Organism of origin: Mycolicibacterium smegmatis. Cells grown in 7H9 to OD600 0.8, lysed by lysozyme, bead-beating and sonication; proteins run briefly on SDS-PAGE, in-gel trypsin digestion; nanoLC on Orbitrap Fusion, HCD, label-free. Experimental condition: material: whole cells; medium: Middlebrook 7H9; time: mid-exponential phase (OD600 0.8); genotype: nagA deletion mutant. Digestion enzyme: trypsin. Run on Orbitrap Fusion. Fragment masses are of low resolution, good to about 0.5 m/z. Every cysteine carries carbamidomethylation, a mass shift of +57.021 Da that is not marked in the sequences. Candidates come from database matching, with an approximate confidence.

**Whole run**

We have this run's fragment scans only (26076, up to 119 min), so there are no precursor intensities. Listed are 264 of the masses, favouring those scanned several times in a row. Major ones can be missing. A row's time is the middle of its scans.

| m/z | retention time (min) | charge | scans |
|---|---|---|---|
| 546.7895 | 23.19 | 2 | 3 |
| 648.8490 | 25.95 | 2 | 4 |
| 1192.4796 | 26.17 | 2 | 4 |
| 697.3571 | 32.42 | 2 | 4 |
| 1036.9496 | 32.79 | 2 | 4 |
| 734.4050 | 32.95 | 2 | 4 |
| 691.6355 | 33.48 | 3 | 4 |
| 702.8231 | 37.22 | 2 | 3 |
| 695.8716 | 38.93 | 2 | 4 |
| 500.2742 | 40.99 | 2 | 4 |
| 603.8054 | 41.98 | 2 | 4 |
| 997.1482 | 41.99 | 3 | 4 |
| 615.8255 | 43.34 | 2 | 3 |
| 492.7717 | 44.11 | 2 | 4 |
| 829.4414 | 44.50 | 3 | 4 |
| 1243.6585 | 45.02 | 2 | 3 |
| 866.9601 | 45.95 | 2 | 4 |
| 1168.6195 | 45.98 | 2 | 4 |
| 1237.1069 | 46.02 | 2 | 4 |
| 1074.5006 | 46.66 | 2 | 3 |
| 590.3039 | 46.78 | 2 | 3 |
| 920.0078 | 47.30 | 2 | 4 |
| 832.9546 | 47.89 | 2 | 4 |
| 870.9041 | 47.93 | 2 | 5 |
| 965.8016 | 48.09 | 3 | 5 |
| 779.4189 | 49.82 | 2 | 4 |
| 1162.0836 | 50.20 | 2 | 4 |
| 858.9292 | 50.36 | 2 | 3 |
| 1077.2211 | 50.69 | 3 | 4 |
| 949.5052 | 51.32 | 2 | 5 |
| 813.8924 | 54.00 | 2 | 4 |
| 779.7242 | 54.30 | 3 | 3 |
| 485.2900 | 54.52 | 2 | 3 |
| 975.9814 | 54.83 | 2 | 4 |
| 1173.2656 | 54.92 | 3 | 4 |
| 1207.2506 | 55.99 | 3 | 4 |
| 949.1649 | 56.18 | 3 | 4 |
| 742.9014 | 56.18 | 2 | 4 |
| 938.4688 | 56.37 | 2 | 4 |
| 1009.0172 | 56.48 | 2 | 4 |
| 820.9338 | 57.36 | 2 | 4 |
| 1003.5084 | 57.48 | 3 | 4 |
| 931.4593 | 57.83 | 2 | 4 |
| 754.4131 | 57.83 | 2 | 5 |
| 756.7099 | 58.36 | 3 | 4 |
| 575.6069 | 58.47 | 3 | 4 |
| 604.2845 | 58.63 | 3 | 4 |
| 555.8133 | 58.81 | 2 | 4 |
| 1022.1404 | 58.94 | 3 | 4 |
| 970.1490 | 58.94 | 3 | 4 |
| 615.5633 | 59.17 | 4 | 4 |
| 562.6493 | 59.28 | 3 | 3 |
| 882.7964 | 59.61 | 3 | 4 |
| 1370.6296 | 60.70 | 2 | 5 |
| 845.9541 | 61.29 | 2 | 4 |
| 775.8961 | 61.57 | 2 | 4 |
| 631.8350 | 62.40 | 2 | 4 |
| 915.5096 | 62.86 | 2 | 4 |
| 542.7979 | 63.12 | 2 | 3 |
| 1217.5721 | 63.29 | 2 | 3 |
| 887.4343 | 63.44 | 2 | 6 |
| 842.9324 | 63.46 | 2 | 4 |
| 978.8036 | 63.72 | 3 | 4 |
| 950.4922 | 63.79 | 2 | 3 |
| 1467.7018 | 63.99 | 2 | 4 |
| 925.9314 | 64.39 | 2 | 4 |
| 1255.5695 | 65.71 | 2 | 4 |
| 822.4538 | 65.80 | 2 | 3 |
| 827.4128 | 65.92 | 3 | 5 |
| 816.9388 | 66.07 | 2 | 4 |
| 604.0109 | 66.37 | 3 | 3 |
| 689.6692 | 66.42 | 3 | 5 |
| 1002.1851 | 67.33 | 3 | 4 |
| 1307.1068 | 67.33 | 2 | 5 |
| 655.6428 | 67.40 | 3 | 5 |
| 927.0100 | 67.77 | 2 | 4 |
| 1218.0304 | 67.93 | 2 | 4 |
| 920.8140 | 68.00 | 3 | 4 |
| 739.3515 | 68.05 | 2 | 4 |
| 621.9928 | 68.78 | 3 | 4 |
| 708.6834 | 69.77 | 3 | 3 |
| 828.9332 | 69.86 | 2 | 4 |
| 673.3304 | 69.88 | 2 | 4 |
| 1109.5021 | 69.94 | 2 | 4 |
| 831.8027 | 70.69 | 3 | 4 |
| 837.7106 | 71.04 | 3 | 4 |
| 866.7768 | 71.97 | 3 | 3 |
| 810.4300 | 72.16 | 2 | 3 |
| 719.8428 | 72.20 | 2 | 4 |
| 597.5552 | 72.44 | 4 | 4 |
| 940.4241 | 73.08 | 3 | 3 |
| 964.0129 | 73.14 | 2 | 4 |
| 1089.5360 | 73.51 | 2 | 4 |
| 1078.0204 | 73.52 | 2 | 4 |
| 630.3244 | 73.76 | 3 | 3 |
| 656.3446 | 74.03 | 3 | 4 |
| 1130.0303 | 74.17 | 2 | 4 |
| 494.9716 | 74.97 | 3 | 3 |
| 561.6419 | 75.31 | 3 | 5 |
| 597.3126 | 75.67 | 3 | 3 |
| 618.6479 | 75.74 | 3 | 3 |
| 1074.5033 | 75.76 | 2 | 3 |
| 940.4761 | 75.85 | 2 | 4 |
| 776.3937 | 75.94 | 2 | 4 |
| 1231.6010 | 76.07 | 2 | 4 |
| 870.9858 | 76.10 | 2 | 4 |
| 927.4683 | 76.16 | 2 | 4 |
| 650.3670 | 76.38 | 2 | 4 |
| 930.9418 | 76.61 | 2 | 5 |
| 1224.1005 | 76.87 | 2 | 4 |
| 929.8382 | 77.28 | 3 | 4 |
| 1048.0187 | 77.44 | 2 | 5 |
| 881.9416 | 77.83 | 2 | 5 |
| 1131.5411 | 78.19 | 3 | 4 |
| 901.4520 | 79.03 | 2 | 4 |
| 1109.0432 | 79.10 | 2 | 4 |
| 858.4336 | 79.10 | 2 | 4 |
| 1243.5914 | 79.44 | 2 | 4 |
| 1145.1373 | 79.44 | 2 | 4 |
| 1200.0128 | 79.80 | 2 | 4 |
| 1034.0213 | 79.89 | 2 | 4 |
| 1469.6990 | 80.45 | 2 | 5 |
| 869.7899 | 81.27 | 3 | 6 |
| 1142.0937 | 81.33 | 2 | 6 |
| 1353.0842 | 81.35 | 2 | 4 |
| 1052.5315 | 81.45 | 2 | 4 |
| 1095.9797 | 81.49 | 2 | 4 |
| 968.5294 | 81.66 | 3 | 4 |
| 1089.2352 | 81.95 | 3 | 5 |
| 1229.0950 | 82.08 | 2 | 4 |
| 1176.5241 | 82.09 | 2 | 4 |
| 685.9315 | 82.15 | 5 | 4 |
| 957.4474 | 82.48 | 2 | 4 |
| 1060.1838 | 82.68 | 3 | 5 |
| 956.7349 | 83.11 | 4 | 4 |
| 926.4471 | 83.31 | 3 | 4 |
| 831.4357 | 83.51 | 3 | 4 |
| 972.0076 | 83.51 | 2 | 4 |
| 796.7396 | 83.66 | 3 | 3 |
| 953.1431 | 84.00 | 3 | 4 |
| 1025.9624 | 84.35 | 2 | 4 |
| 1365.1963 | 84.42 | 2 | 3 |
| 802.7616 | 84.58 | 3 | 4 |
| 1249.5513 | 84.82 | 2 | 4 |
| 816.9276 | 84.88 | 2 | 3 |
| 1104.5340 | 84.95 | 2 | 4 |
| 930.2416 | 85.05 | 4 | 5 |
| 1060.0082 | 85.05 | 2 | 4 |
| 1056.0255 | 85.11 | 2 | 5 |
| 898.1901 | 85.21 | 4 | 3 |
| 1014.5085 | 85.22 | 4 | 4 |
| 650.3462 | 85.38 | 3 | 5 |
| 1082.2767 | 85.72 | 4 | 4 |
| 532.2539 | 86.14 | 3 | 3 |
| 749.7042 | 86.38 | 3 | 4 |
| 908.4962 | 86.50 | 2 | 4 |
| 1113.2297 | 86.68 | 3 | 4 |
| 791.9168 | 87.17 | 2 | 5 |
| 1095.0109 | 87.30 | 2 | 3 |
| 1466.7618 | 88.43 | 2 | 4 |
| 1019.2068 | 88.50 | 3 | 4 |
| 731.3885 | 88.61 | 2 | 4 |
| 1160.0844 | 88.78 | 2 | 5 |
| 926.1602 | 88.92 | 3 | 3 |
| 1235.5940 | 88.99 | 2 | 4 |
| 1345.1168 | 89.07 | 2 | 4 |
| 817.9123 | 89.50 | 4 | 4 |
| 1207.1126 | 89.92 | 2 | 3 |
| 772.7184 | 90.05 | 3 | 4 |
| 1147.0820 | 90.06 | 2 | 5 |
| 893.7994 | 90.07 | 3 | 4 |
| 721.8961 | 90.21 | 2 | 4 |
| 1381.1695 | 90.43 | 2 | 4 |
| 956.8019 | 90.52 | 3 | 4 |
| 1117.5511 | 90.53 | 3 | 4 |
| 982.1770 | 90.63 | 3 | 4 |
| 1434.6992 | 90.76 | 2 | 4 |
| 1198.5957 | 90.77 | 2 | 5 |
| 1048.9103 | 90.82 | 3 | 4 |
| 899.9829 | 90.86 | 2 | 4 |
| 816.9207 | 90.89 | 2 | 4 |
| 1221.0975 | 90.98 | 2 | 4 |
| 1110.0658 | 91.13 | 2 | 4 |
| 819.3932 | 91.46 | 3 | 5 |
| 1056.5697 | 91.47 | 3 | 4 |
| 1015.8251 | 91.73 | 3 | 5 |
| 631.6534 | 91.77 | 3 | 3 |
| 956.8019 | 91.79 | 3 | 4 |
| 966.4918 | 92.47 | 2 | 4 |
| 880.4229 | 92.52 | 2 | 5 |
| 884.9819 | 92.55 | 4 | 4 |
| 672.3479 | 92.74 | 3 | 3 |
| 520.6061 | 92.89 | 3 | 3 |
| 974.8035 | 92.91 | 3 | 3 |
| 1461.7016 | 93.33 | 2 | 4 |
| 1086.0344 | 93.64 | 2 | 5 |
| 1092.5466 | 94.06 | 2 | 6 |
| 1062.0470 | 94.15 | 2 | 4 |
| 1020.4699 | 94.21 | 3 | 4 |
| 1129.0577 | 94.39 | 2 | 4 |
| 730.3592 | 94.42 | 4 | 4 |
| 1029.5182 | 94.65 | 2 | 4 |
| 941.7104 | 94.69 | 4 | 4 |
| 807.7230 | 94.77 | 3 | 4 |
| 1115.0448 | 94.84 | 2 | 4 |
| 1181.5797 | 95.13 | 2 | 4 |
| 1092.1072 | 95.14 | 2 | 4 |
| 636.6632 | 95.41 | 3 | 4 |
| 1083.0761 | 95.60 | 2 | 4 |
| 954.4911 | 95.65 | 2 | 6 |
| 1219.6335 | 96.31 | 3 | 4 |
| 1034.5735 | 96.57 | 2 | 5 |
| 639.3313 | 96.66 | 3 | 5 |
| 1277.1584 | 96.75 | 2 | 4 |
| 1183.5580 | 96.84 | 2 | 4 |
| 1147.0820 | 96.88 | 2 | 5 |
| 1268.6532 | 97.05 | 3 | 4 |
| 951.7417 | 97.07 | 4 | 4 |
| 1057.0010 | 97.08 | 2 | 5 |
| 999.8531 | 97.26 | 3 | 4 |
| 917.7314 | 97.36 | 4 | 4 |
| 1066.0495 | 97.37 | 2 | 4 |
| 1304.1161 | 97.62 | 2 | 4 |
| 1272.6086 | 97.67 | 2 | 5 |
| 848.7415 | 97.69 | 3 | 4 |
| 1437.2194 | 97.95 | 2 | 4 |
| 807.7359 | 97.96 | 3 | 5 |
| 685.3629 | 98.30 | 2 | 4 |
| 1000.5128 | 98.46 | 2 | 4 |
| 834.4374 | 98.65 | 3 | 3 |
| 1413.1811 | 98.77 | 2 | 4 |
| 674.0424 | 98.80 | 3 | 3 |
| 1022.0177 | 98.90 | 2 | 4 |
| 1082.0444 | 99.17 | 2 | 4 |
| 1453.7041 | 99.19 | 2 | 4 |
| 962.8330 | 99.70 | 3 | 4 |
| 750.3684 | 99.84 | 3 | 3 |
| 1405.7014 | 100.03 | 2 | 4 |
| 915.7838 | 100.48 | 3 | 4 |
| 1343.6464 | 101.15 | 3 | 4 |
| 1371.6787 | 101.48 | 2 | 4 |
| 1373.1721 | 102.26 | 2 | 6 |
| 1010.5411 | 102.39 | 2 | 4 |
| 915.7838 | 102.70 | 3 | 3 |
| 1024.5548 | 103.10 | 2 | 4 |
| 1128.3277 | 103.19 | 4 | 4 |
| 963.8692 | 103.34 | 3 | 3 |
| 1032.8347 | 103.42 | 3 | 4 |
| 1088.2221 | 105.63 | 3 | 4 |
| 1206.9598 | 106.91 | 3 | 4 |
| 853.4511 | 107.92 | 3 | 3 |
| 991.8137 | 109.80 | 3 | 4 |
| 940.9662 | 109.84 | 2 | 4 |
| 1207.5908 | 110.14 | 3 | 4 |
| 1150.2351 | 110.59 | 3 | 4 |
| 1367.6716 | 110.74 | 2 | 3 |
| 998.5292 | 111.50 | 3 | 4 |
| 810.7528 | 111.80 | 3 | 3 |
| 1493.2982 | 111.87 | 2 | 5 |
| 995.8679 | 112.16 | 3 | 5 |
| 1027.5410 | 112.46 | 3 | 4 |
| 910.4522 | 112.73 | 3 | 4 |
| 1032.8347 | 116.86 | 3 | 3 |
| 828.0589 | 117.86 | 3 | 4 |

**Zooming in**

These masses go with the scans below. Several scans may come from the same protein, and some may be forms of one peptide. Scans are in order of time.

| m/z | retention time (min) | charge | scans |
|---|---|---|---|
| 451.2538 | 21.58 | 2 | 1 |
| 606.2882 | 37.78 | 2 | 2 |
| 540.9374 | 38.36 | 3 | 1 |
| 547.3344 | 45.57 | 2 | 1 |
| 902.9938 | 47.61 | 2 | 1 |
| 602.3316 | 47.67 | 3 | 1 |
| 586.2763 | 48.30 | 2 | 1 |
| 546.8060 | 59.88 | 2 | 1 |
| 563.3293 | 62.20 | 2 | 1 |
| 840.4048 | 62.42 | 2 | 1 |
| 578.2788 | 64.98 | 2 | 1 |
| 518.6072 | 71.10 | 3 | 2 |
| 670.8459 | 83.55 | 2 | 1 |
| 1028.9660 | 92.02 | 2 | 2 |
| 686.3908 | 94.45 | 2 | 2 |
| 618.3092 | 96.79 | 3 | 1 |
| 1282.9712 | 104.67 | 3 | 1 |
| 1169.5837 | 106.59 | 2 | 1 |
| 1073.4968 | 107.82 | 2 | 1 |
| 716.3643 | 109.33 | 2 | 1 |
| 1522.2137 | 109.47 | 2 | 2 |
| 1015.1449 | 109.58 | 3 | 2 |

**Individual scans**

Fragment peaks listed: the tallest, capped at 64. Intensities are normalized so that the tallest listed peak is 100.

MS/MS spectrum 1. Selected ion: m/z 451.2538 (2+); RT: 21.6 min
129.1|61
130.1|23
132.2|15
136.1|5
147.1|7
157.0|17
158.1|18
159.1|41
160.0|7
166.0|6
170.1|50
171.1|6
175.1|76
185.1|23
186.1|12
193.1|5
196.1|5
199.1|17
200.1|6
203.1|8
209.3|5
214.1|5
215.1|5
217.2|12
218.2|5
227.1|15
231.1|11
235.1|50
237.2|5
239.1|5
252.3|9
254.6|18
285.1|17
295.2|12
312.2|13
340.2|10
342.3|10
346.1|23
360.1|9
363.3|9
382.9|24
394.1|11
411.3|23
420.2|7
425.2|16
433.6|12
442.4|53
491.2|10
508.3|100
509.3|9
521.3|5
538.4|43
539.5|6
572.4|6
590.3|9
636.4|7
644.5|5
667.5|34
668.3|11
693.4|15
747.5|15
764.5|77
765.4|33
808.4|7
Peak annotations: {"175.1": "y1", "312.2": "y2", "425.2": "y3", "538.4": "y4", "667.5": "y5", "764.5": "y6", "382.9": "y6²⁺", "235.1": "b2", "590.3": "b5", "158.1": "y1-NH3", "295.2": "y2-NH3", "521.3": "y4-NH3", "217.2": "b2-H2O", "346.1": "b3-H2O", "572.4": "b5-H2O", "442.4": "precursor-H2O²⁺", "539.5": "y4 iso1", "668.3": "y5 iso1", "765.4": "y6 iso1"}
Best candidate: HPELLHR
Certainty: very strong
Source protein: 3'-phosphoadenosine 5'-phosphosulfate sulfotransferase (PAPS reductase)/FAD synthetase (MSMEI_1210, I7G3E1)

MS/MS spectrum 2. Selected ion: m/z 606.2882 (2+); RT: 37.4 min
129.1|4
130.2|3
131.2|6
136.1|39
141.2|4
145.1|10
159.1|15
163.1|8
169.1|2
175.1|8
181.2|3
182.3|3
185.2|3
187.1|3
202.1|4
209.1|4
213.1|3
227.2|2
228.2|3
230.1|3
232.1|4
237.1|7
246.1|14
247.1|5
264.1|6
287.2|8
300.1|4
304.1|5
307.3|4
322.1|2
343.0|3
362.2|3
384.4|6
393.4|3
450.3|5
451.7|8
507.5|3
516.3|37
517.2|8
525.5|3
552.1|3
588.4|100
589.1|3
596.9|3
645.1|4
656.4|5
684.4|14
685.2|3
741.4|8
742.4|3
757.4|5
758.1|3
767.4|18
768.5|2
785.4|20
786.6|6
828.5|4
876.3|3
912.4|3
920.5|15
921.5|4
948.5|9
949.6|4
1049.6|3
Peak annotations: {"163.1": "y2", "264.1": "y3", "304.1": "b2", "516.3": "b4", "684.4": "b6", "785.4": "b7", "948.5": "b8", "1049.6": "b9", "145.1": "y2-H2O", "246.1": "y3-H2O", "287.2": "b2-NH3", "767.4": "b7-H2O", "656.4": "a6", "757.4": "a7", "920.5": "a8", "136.1": "Imm-Y", "517.2": "b4 iso1", "685.2": "b6 iso1", "786.6": "b7 iso1", "949.6": "b8 iso1"}
Best candidate: FRPDPATYTGS
Certainty: very strong
Source protein: Aldo-keto reductase MSMEG_2407/MSMEI_2346 (MSMEG_2407, A0QV09)

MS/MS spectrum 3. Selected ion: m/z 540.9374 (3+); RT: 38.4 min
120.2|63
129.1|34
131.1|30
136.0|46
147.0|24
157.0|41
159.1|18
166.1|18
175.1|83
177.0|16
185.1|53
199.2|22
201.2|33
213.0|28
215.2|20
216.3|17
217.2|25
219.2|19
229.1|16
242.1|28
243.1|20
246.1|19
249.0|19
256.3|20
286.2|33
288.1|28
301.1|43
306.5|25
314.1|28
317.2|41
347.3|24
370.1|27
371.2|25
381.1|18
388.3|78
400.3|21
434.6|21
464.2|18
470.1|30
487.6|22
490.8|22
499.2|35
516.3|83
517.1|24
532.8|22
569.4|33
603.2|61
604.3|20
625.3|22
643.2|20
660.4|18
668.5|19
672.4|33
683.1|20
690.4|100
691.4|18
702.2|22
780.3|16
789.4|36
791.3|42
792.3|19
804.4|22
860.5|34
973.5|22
Peak annotations: {"175.1": "y1", "246.1": "y2", "317.2": "y3", "159.1": "y3²⁺", "388.3": "y4", "516.3": "y5", "603.2": "y6", "690.4": "y7", "791.3": "y8", "470.1": "y9²⁺", "668.5": "y13²⁺", "185.1": "b2", "286.2": "b3", "229.1": "y2-NH3", "157.0": "y1-H2O or a2", "120.2": "Imm-F", "517.1": "y5 iso1", "604.3": "y6 iso1", "691.4": "y7 iso1", "792.3": "y8 iso1"}
Best candidate: LATPDQGFTSSQAAAR
Certainty: very strong
Source protein: Aldo-keto reductase MSMEG_2407/MSMEI_2346 (MSMEG_2407, A0QV09)

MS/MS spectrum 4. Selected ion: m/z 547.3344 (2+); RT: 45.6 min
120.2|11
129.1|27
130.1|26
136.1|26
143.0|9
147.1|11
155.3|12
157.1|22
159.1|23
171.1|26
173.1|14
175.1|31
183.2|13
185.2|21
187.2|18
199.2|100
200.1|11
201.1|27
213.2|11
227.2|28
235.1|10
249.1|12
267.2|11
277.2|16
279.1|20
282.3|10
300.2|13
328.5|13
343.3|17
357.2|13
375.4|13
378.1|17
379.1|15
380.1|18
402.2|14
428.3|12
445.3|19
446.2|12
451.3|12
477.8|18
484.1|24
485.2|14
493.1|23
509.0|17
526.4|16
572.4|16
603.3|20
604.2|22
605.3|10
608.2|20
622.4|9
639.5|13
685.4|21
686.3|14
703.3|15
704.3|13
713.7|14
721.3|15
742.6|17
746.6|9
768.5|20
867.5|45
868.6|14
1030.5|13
Peak annotations: {"147.1": "y1", "526.4": "y4", "639.5": "y5", "768.5": "y6", "867.5": "y7", "227.2": "b2", "129.1": "y1-H2O", "199.2": "a2", "868.6": "y7 iso1"}
Best candidate: LIVELHELK
Certainty: very strong
Source protein: Zinc-ribbon domain-containing protein (MSMEI_2944, I7FL11)

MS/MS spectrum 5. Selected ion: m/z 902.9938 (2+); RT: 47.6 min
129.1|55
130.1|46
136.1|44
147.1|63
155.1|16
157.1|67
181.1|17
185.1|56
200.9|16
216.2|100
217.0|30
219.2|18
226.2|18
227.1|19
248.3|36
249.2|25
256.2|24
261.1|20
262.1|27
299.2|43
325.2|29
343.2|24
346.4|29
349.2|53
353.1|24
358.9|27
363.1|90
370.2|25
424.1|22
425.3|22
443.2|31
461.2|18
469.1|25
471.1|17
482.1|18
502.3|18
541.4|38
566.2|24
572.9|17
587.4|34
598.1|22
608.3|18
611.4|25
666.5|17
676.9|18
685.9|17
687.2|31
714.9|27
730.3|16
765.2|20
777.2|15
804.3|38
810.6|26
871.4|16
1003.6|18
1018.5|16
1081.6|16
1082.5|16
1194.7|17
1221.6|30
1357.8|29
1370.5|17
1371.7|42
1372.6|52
Peak annotations: {"147.1": "y1", "248.3": "y2", "349.2": "y3", "611.4": "y5", "1221.6": "y10", "185.1": "b2", "256.2": "b3", "1081.6": "b11", "541.4": "b11²⁺", "1194.7": "b12", "1357.8": "b13", "129.1": "y1-H2O", "157.1": "a2", "299.2": "a4", "136.1": "Imm-Y"}
Best candidate: AIAASGIPRDEIYVTTK
Certainty: very strong
Source protein: Aldo-keto reductase MSMEG_2407/MSMEI_2346 (MSMEG_2407, A0QV09)

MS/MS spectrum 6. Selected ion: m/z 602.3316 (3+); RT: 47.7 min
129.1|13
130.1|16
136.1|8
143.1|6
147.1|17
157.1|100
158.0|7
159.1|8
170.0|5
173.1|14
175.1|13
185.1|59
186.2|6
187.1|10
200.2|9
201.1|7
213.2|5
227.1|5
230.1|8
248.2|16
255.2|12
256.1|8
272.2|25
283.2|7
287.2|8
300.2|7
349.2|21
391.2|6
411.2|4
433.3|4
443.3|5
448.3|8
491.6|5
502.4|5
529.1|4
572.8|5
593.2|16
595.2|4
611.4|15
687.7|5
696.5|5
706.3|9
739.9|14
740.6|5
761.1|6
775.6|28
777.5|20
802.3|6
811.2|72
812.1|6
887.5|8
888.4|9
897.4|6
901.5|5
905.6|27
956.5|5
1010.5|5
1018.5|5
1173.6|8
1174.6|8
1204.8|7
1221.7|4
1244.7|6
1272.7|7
Same neutral mass as scan 5, at another charge and at about the same time. The peaks in common include that scan's b2, y1, y2, y3, y5 and y10.
Peak annotations: {"147.1": "y1", "248.2": "y2", "349.2": "y3", "175.1": "y3²⁺", "448.3": "y4", "611.4": "y5", "1221.7": "y10", "696.5": "y12²⁺", "739.9": "y13²⁺", "775.6": "y14²⁺", "811.2": "y15²⁺", "185.1": "b2", "129.1": "y1-H2O", "130.1": "y1-NH3", "230.1": "y2-H2O", "157.1": "a2", "136.1": "Imm-Y"}
Best candidate: AIAASGIPRDEIYVTTK
Certainty: very strong
Source protein: Aldo-keto reductase MSMEG_2407/MSMEI_2346 (MSMEG_2407, A0QV09)

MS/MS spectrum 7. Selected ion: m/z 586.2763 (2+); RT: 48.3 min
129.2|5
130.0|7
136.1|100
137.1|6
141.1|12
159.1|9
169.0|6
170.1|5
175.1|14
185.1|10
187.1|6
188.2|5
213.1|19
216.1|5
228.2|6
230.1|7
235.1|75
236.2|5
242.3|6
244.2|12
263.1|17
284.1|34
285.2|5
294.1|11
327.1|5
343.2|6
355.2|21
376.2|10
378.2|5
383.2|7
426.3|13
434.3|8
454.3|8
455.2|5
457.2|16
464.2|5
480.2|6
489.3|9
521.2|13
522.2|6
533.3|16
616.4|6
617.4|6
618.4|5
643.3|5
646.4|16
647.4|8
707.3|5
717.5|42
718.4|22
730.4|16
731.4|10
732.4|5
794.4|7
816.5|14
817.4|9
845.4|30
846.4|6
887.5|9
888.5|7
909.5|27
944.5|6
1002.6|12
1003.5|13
Peak annotations: {"294.1": "y2", "464.2": "y4", "521.2": "y5", "707.3": "y6", "794.4": "y7", "909.5": "y8", "263.1": "b2", "378.2": "b3", "129.2": "y1-H2O", "130.0": "y1-NH3", "235.1": "a2", "159.1": "Imm-W", "522.2": "y5 iso1"}
Best candidate: YVDSWGGLM[+15.9949]K
Certainty: very strong
Source protein: Aldo-keto reductase MSMEG_2407/MSMEI_2346 (MSMEG_2407, A0QV09)

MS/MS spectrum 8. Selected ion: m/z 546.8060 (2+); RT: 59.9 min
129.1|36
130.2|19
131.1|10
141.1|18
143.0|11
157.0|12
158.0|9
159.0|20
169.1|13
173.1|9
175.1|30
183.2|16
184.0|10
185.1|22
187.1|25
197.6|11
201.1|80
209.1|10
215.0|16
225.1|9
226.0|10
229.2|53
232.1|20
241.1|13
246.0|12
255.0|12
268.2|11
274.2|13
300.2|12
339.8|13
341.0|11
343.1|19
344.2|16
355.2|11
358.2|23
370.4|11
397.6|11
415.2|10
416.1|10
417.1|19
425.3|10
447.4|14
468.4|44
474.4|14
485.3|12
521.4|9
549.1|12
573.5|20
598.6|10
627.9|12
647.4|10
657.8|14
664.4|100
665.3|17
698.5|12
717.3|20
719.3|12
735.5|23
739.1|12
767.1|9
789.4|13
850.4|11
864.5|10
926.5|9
Peak annotations: {"175.1": "y1", "468.4": "y4", "664.4": "y6", "735.5": "y7", "864.5": "y8", "229.2": "b2", "358.2": "b3", "647.4": "y6-NH3", "201.1": "a2", "665.3": "y6 iso1"}
Best candidate: DLEAPVPVPR
Certainty: very strong
Source protein: DinB superfamily protein (MSMEI_1318, I7G3P2)

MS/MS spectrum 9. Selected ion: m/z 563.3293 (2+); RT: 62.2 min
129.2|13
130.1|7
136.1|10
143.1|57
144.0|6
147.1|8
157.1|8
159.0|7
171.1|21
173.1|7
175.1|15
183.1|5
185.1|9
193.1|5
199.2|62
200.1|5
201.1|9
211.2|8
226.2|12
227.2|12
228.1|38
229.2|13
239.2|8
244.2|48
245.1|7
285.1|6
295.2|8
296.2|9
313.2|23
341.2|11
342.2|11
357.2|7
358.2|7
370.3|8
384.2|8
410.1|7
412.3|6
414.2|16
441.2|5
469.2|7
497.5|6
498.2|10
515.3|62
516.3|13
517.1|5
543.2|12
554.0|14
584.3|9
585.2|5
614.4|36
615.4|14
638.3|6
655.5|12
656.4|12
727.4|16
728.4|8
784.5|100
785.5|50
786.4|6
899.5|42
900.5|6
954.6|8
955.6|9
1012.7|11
Peak annotations: {"147.1": "y1", "244.2": "y2", "357.2": "y3", "414.2": "y4", "584.3": "y6", "655.5": "y7", "784.5": "y8", "899.5": "y9", "1012.7": "y10", "227.2": "b2", "342.2": "b3", "129.2": "y1-H2O", "226.2": "y2-H2O", "638.3": "y7-NH3", "199.2": "a2", "785.5": "y8 iso1", "900.5": "y9 iso1"}
Best candidate: ILDEAGIGLPK
Certainty: very strong
Source protein: 3'-phosphoadenosine 5'-phosphosulfate sulfotransferase (PAPS reductase)/FAD synthetase (MSMEI_1210, I7G3E1)

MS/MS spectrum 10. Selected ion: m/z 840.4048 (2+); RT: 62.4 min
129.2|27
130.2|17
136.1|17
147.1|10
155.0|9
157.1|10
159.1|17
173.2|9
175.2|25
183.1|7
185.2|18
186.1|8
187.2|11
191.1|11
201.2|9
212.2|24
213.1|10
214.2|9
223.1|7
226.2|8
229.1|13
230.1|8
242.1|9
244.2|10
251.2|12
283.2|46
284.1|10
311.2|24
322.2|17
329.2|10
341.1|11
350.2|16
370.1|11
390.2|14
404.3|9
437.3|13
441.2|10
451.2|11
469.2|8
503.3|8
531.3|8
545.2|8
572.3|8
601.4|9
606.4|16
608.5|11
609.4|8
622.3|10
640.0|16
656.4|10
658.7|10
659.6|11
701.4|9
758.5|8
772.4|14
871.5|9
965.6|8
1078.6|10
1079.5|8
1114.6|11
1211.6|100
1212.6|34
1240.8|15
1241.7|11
Peak annotations: {"175.2": "y1", "572.3": "y4", "701.4": "y5", "772.4": "y6", "871.5": "y7", "1114.6": "y10", "1211.6": "y11", "159.1": "b2", "370.1": "b5", "469.2": "b6", "157.1": "y1-H2O", "451.2": "b6-H2O", "441.2": "a6", "606.4": "y11²⁺ or b8-NH3", "136.1": "Imm-Y", "1212.6": "y11 iso1"}
Best candidate: ASPGGVPGADVAEYYAR
Certainty: very strong
Source protein: Oxidoreductase (MSMEG_3137, A0QX14)

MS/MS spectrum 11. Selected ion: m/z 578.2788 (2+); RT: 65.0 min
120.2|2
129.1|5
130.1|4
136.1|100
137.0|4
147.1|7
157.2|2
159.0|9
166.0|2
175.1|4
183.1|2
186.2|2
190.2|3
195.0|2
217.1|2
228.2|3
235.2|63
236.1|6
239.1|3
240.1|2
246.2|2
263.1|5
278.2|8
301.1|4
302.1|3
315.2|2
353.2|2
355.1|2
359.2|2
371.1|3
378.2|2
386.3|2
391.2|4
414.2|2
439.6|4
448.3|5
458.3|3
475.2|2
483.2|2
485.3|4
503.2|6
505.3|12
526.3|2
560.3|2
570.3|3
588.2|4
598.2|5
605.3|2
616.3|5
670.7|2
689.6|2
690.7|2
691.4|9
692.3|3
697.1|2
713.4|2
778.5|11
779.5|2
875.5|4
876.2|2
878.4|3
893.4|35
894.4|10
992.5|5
Against scan 7, this peptide measures about 15.99 Da lighter. The peaks in common include that scan's b2 and b3. Shifted by that mass: that scan's y2 to 278.2, y4 to 448.3, y5 to 505.3, y6 to 691.4, y7 to 778.5.
Peak annotations: {"147.1": "y1", "278.2": "y2", "391.2": "y3", "448.3": "y4", "505.3": "y5", "691.4": "y6", "778.5": "y7", "893.4": "y8", "992.5": "y9", "263.1": "b2", "378.2": "b3", "878.4": "b8", "129.1": "y1-H2O", "875.5": "y8-H2O", "235.2": "a2", "159.0": "Imm-W", "692.3": "y6 iso1", "779.5": "y7 iso1", "894.4": "y8 iso1"}
Best candidate: YVDSWGGLMK
Certainty: very strong
Source protein: Aldo-keto reductase MSMEG_2407/MSMEI_2346 (MSMEG_2407, A0QV09)

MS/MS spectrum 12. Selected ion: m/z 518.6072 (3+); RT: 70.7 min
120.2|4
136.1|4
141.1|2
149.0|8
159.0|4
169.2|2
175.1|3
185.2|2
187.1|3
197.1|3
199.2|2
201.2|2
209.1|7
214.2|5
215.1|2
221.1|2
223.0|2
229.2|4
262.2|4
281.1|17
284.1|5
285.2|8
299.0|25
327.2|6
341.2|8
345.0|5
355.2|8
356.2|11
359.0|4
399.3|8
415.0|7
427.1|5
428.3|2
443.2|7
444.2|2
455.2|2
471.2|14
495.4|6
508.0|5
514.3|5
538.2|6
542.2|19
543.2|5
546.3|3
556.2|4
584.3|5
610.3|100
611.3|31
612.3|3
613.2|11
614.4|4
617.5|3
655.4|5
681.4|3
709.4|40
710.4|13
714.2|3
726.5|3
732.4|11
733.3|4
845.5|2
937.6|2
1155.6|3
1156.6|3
Peak annotations: {"262.2": "y3", "399.3": "y4", "546.3": "y5", "617.5": "y6", "732.4": "y7", "845.5": "y8", "214.2": "b2", "327.2": "b3", "495.4": "b5", "610.3": "b6", "709.4": "b7", "355.2": "b7²⁺", "937.6": "b9", "1155.6": "b11", "197.1": "b2-NH3", "611.3": "b6 iso1", "710.4": "b7 iso1", "733.3": "y7 iso1", "1156.6": "b11 iso1"}
Best candidate: GRIPADVIDAFHAAT
Certainty: very strong
Source protein: Nucleoid-associated protein Lsr2 (lsr2, I7GA06)

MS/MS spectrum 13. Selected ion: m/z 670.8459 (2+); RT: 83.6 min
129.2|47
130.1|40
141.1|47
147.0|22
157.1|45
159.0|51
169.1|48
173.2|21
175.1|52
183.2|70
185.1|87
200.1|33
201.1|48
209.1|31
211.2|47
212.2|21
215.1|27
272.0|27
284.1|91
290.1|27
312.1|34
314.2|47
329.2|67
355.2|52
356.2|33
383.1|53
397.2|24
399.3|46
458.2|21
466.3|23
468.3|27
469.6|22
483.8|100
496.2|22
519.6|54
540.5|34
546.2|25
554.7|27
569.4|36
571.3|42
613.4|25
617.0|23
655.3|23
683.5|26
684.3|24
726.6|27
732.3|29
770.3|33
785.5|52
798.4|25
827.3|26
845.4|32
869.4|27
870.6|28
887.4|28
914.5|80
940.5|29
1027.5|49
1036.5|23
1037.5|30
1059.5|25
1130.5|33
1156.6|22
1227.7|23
Relative to scan 12, the neutral mass is about 213.12 Da lighter. Shared peaks include that scan's y4, y5, y7 and y8. Moved by the same mass: scan 12's b6 to 397.2 (b4 here), b7 to 496.2 (b5 here).
Peak annotations: {"399.3": "y4", "546.2": "y5", "732.3": "y7", "845.4": "y8", "1059.5": "y10", "1130.5": "y11", "1227.7": "y12", "211.2": "b2", "397.2": "b4", "496.2": "b5", "540.5": "b10²⁺", "173.2": "y2-H2O", "827.3": "y8-H2O", "183.2": "a2", "468.3": "a5"}
Best candidate: IPADVIDAFHAAT
Certainty: strong
Source protein: Nucleoid-associated protein Lsr2 (lsr2, I7GA06)

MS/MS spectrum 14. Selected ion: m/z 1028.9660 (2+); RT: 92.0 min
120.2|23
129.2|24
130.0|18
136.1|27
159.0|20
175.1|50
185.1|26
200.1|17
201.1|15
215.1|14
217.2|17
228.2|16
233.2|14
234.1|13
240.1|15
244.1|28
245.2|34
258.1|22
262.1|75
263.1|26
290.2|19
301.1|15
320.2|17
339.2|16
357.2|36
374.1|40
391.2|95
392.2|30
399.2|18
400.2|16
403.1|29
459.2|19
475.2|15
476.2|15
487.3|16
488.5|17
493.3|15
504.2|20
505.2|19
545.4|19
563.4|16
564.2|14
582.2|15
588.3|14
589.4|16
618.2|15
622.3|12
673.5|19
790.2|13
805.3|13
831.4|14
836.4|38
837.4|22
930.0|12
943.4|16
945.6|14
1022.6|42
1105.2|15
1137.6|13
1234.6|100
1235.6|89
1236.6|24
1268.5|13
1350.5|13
Peak annotations: {"175.1": "y1", "290.2": "y2", "403.1": "y3", "545.4": "y5", "673.5": "y6", "836.4": "y7", "1022.6": "y9", "1137.6": "y10", "1234.6": "y11", "262.1": "b2", "391.2": "b3", "504.2": "b4", "244.1": "b2-H2O", "245.2": "b2-NH3", "374.1": "b3-NH3", "487.3": "b4-NH3", "805.3": "b7-H2O", "136.1": "Imm-Y", "392.2": "b3 iso1", "837.4": "y7 iso1", "1235.6": "y11 iso1"}
Best candidate: FNELFGDPDADYQAALDR
Certainty: very strong
Source protein: Zinc-ribbon domain-containing protein (MSMEI_2944, I7FL11)

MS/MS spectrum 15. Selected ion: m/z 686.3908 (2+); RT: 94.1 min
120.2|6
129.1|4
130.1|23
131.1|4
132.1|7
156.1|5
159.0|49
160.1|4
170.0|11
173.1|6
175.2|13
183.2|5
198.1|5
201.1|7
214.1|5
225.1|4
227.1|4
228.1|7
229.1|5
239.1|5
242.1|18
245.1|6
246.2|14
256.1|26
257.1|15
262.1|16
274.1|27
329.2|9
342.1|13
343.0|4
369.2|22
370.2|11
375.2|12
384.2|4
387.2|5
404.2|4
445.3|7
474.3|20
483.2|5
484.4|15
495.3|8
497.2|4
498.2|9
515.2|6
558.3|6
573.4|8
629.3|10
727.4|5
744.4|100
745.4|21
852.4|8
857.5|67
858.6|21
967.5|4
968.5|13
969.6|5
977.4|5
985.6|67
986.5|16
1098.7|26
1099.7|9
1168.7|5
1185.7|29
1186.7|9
Peak annotations: {"175.2": "y1", "262.1": "y2", "375.2": "y3", "474.3": "y4", "573.4": "y5", "744.4": "y7", "857.5": "y8", "985.6": "y9", "1098.7": "y10", "1185.7": "y11", "274.1": "b2", "387.2": "b3", "515.2": "b4", "245.1": "y2-NH3", "727.4": "y7-NH3", "967.5": "y9-H2O", "968.5": "y9-NH3", "484.4": "y9-H2O²⁺", "1168.7": "y11-NH3", "256.1": "b2-H2O", "369.2": "b3-H2O", "497.2": "b4-H2O", "498.2": "b4-NH3", "246.2": "a2", "745.4": "y7 iso1", "858.6": "y8 iso1", "986.5": "y9 iso1", "1099.7": "y10 iso1", "1186.7": "y11 iso1"}
Best candidate: WSIQLGNVVISR
Certainty: very strong
Source protein: Aldo-keto reductase MSMEG_2407/MSMEI_2346 (MSMEG_2407, A0QV09)

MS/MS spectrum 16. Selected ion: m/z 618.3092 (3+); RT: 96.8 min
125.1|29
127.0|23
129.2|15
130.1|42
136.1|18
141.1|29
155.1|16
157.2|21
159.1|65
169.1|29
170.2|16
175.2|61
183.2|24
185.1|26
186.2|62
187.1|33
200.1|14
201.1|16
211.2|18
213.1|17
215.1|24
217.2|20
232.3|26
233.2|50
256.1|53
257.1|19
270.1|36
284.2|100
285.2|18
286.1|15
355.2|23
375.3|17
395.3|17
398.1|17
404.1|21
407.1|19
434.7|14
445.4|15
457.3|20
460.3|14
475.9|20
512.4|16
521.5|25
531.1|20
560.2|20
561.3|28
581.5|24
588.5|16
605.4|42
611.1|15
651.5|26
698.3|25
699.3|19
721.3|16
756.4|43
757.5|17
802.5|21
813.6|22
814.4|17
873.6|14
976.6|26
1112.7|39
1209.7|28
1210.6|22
Peak annotations: {"175.2": "y1", "375.3": "y3", "561.3": "y4", "698.3": "y5", "813.6": "y6", "521.5": "y8²⁺", "1112.7": "y9", "1209.7": "y10", "605.4": "y10²⁺", "404.1": "y10³⁺", "157.2": "y1-H2O", "256.1": "y2-H2O", "186.2": "a2", "407.1": "b7²⁺ or y6²⁺", "159.1": "Imm-W", "1210.6": "y10 iso1"}
Best candidate: NVPWFPADIDHWTVR
Certainty: very strong
Source protein: DinB superfamily protein (MSMEI_1318, I7G3P2)

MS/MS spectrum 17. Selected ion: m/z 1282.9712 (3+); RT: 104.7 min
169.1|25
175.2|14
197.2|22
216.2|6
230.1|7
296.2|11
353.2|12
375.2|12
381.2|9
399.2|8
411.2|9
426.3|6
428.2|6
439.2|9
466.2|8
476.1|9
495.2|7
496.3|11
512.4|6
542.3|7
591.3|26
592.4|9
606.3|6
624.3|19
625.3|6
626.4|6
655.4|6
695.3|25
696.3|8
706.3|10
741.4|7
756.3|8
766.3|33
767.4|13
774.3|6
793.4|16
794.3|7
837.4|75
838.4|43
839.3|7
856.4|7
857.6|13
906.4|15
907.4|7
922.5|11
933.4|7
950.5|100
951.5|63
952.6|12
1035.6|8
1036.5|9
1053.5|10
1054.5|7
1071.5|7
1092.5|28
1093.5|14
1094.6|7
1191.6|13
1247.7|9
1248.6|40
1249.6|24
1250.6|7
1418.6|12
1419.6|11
Peak annotations: {"175.2": "y1", "375.2": "y3", "591.3": "y5", "296.2": "y5²⁺", "706.3": "y6", "793.4": "y7", "906.4": "y8", "1035.6": "y9", "1092.5": "y10", "1191.6": "y11", "1248.6": "y12", "1418.6": "y14", "857.6": "y17²⁺", "439.2": "b4", "496.3": "b5", "624.3": "b6", "695.3": "b7", "766.3": "b8", "837.4": "b9", "950.5": "b10", "1247.7": "b13", "197.2": "b2-H2O", "606.3": "b6-H2O", "933.4": "b10-NH3", "411.2": "a4", "922.5": "a10", "592.4": "y5 iso1", "625.3": "b6 iso1", "696.3": "b7 iso1", "767.4": "b8 iso1", "794.3": "y7 iso1", "838.4": "b9 iso1", "907.4": "y8 iso1", "951.5": "b10 iso1", "1093.5": "y10 iso1", "1249.6": "y12 iso1", "1419.6": "y14 iso1"}
Best candidate: [+42.0106]-TASHGQAAAIPTVTLNDDNTLPVVGIGVGELSDSEAER
Certainty: very strong
Source protein: Aldo-keto reductase MSMEG_2407/MSMEI_2346 (MSMEG_2407, A0QV09)

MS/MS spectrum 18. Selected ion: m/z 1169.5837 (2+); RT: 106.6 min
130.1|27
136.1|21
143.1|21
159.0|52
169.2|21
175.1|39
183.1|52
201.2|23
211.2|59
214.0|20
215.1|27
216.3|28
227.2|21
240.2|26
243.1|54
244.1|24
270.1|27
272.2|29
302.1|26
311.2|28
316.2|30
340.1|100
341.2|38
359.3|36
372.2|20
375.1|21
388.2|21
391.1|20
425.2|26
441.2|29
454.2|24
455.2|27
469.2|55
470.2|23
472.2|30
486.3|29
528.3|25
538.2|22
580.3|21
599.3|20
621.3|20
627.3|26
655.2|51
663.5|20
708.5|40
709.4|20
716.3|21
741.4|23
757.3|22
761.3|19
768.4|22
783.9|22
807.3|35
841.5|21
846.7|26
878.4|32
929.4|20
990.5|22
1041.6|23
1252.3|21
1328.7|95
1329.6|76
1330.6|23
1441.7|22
Peak annotations: {"175.1": "y1", "359.3": "y3", "621.3": "y5", "708.5": "y6", "807.3": "y7", "878.4": "y8", "1041.6": "y9", "1328.7": "y12", "1441.7": "y13", "243.1": "b2", "340.1": "b3", "270.1": "y2-H2O", "441.2": "y4-NH3", "627.3": "y11-H2O²⁺", "215.1": "a2", "425.2": "a4", "136.1": "Imm-Y", "159.0": "Imm-W", "709.4": "y6 iso1", "1329.6": "y12 iso1"}
Best candidate: IEPLEEWIGDDYAVSYVAIR
Certainty: very strong
Source protein: 3'-phosphoadenosine 5'-phosphosulfate sulfotransferase (PAPS reductase)/FAD synthetase (MSMEI_1210, I7G3E1)

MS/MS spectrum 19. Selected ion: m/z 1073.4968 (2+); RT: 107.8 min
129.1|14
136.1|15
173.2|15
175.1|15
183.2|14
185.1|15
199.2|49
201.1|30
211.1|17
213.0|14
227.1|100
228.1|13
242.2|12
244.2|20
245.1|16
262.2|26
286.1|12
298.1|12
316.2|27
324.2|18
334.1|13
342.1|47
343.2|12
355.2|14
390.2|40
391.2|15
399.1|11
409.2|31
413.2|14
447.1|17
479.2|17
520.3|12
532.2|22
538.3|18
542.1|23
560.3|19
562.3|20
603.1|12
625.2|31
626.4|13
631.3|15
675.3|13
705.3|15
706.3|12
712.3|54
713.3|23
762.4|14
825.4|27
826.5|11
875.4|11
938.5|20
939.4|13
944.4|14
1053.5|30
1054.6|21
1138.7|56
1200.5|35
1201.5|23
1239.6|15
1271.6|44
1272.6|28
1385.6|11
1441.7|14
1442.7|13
Peak annotations: {"262.2": "y2", "409.2": "y3", "538.3": "y4", "625.2": "y5", "712.3": "y6", "825.4": "y7", "938.5": "y8", "1053.5": "y9", "1200.5": "y10", "1271.6": "y11", "1441.7": "y13", "201.1": "b2", "316.2": "b3", "413.2": "b4", "542.1": "b5", "705.3": "b6", "762.4": "b7", "875.4": "b8", "129.1": "y1-H2O", "244.2": "y2-H2O", "520.3": "y4-H2O", "183.2": "b2-H2O", "298.1": "b3-H2O", "173.2": "a2", "136.1": "Imm-Y", "626.4": "y5 iso1", "713.3": "y6 iso1", "826.5": "y7 iso1", "939.4": "y8 iso1", "1054.6": "y9 iso1", "1201.5": "y10 iso1", "1272.6": "y11 iso1", "1442.7": "y13 iso1"}
Best candidate: AEDPEYGLAFDLLSSEFDK
Certainty: very strong
Source protein: Zinc-ribbon domain-containing protein (MSMEI_2944, I7FL11)

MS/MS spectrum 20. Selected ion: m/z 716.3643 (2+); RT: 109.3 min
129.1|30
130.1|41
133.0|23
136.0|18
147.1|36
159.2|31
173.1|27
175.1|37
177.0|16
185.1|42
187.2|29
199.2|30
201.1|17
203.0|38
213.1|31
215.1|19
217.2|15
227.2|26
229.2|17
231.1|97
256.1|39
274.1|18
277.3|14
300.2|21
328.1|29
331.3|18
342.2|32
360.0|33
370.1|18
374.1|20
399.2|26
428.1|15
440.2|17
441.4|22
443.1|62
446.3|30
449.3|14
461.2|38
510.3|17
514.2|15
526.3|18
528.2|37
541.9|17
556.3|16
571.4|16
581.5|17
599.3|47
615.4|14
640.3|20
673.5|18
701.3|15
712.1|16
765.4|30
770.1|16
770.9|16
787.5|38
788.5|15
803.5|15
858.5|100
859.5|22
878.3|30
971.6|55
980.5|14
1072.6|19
Peak annotations: {"147.1": "y1", "331.3": "y3", "446.3": "y4", "787.5": "y7", "858.5": "y8", "971.6": "y9", "1072.6": "y10", "231.1": "b2", "360.0": "b3", "461.2": "b4", "129.1": "y1-H2O", "213.1": "b2-H2O", "342.2": "b3-H2O", "443.1": "b4-H2O", "556.3": "b5-H2O", "203.0": "a2", "788.5": "y7 iso1", "859.5": "y8 iso1"}
Best candidate: DDETIADLLDALK
Certainty: very strong
Source protein: DinB superfamily protein (MSMEI_1318, I7G3P2)

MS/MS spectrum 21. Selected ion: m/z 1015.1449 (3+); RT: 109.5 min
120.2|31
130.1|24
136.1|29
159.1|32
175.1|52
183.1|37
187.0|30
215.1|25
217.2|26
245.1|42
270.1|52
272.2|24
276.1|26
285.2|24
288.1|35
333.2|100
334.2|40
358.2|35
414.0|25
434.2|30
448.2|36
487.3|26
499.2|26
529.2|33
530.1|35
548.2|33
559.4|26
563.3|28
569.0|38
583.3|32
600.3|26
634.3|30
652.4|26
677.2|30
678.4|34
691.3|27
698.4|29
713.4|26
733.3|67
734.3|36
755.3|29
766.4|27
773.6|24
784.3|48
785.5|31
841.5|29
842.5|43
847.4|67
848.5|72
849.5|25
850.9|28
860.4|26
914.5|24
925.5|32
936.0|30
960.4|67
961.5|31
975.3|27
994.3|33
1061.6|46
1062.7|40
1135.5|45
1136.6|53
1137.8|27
Peak annotations: {"175.1": "y1", "276.1": "y2", "333.2": "y3", "448.2": "y4", "563.3": "y5", "733.3": "y7", "847.4": "y8", "960.4": "y9", "1061.6": "y10", "272.2": "b3", "499.2": "b5", "713.4": "b7", "860.4": "b8 or y16-H2O²⁺", "120.2": "Imm-F", "734.3": "y7 iso1", "961.5": "y9 iso1"}
Best candidate: IASNLDVFGFELTADEMETLNGLDDGTR
Certainty: very strong
Source protein: Aldo-keto reductase MSMEG_2407/MSMEI_2346 (MSMEG_2407, A0QV09)

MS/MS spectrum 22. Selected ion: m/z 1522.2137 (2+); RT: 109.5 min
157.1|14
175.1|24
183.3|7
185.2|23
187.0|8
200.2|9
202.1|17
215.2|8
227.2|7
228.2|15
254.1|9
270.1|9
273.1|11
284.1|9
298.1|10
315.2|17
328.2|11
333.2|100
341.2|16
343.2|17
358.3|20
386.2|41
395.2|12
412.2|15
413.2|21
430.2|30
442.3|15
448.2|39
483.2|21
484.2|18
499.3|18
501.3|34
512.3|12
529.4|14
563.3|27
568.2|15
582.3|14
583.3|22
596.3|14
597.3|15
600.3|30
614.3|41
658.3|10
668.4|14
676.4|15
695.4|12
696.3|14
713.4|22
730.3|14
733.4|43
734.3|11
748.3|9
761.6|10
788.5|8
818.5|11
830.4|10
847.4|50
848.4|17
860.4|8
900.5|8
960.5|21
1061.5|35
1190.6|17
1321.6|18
Same neutral mass as scan 21, at another charge and at about the same time. The peaks in common include that scan's y1, y3, y4, y5, y7, y8, y9 and y10.
Peak annotations: {"175.1": "y1", "333.2": "y3", "448.2": "y4", "563.3": "y5", "676.4": "y6", "733.4": "y7", "847.4": "y8", "960.5": "y9", "1061.5": "y10", "1190.6": "y11", "1321.6": "y12", "185.2": "b2", "386.2": "b4", "499.3": "b5", "614.3": "b6", "713.4": "b7", "860.4": "b8", "315.2": "y3-H2O", "430.2": "y4-H2O", "658.3": "y6-H2O", "830.4": "y8-NH3", "254.1": "b3-H2O", "596.3": "b6-H2O", "597.3": "b6-NH3", "695.4": "b7-H2O", "696.3": "b7-NH3", "900.5": "b9-NH3", "358.3": "a4", "157.1": "a2 or y1-H2O", "734.3": "y7 iso1", "848.4": "y8 iso1"}
Best candidate: IASNLDVFGFELTADEMETLNGLDDGTR
Certainty: very strong
Source protein: Aldo-keto reductase MSMEG_2407/MSMEI_2346 (MSMEG_2407, A0QV09)

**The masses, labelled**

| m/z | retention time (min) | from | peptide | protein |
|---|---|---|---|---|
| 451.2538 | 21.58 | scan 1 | HPELLHR | 3'-phosphoadenosine 5'-phosphosulfate sulfotransferase (PAPS reductase)/FAD synthetase (I7G3E1) |
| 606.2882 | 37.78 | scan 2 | FRPDPATYTGS | MSMEG_2407 |
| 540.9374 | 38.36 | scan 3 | LATPDQGFTSSQAAAR | MSMEG_2407 |
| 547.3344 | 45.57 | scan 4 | LIVELHELK | Zinc-ribbon domain-containing protein (I7FL11) |
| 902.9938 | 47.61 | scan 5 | AIAASGIPRDEIYVTTK | MSMEG_2407 |
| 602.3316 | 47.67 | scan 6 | AIAASGIPRDEIYVTTK | MSMEG_2407 |
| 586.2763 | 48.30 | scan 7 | YVDSWGGLM[+15.9949]K | MSMEG_2407 |
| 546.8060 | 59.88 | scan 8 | DLEAPVPVPR | DinB superfamily protein (I7G3P2) |
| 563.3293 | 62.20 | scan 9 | ILDEAGIGLPK | 3'-phosphoadenosine 5'-phosphosulfate sulfotransferase (PAPS reductase)/FAD synthetase (I7G3E1) |
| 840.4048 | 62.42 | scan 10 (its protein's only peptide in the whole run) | ASPGGVPGADVAEYYAR | Oxidoreductase (A0QX14) (rests on one peptide) |
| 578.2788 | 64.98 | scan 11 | YVDSWGGLMK | MSMEG_2407 |
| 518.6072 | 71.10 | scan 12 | GRIPADVIDAFHAAT | lsr2 |
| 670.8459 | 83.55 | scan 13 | IPADVIDAFHAAT | lsr2 |
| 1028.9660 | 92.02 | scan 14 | FNELFGDPDADYQAALDR | Zinc-ribbon domain-containing protein (I7FL11) |
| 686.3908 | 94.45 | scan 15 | WSIQLGNVVISR | MSMEG_2407 |
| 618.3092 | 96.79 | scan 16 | NVPWFPADIDHWTVR | DinB superfamily protein (I7G3P2) |
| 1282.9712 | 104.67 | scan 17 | [+42.0106]-TASHGQAAAIPTVTLNDDNTLPVVGIGVGELSDSEAER | MSMEG_2407 |
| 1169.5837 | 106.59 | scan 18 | IEPLEEWIGDDYAVSYVAIR | 3'-phosphoadenosine 5'-phosphosulfate sulfotransferase (PAPS reductase)/FAD synthetase (I7G3E1) |
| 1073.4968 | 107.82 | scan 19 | AEDPEYGLAFDLLSSEFDK | Zinc-ribbon domain-containing protein (I7FL11) |
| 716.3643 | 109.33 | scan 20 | DDETIADLLDALK | DinB superfamily protein (I7G3P2) |
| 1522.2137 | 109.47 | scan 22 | IASNLDVFGFELTADEMETLNGLDDGTR | MSMEG_2407 |
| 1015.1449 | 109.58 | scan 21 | IASNLDVFGFELTADEMETLNGLDDGTR | MSMEG_2407 |

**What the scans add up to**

- Scans 1, 9 and 18: 3 peptides of 3'-phosphoadenosine 5'-phosphosulfate sulfotransferase (PAPS reductase)/FAD synthetase (MSMEI_1210, I7G3E1). These scans cover residues 114-133, 168-178 and 206-212 of its 302 residues.
- Scans 2, 3, 5, 6, 7, 11, 15, 17, 21 and 22: 7 peptides of Aldo-keto reductase MSMEG_2407/MSMEI_2346 (MSMEG_2407, A0QV09). These scans cover residues 2-39, 67-99, 125-134, 227-238 and 245-283 of its 283 residues.
- Scans 4, 14 and 19: 3 peptides of Zinc-ribbon domain-containing protein (MSMEI_2944, I7FL11). These scans cover residues 111-119, 126-144 and 207-224 of its 342 residues.
- Scans 8, 16 and 20: 3 peptides of DinB superfamily protein (MSMEI_1318, I7G3P2). These scans cover residues 112-124 and 138-162 of its 219 residues.
- Scans 12 and 13: 2 peptides of Nucleoid-associated protein Lsr2 (lsr2, I7GA06). These scans cover residues 100-114 of its 114 residues.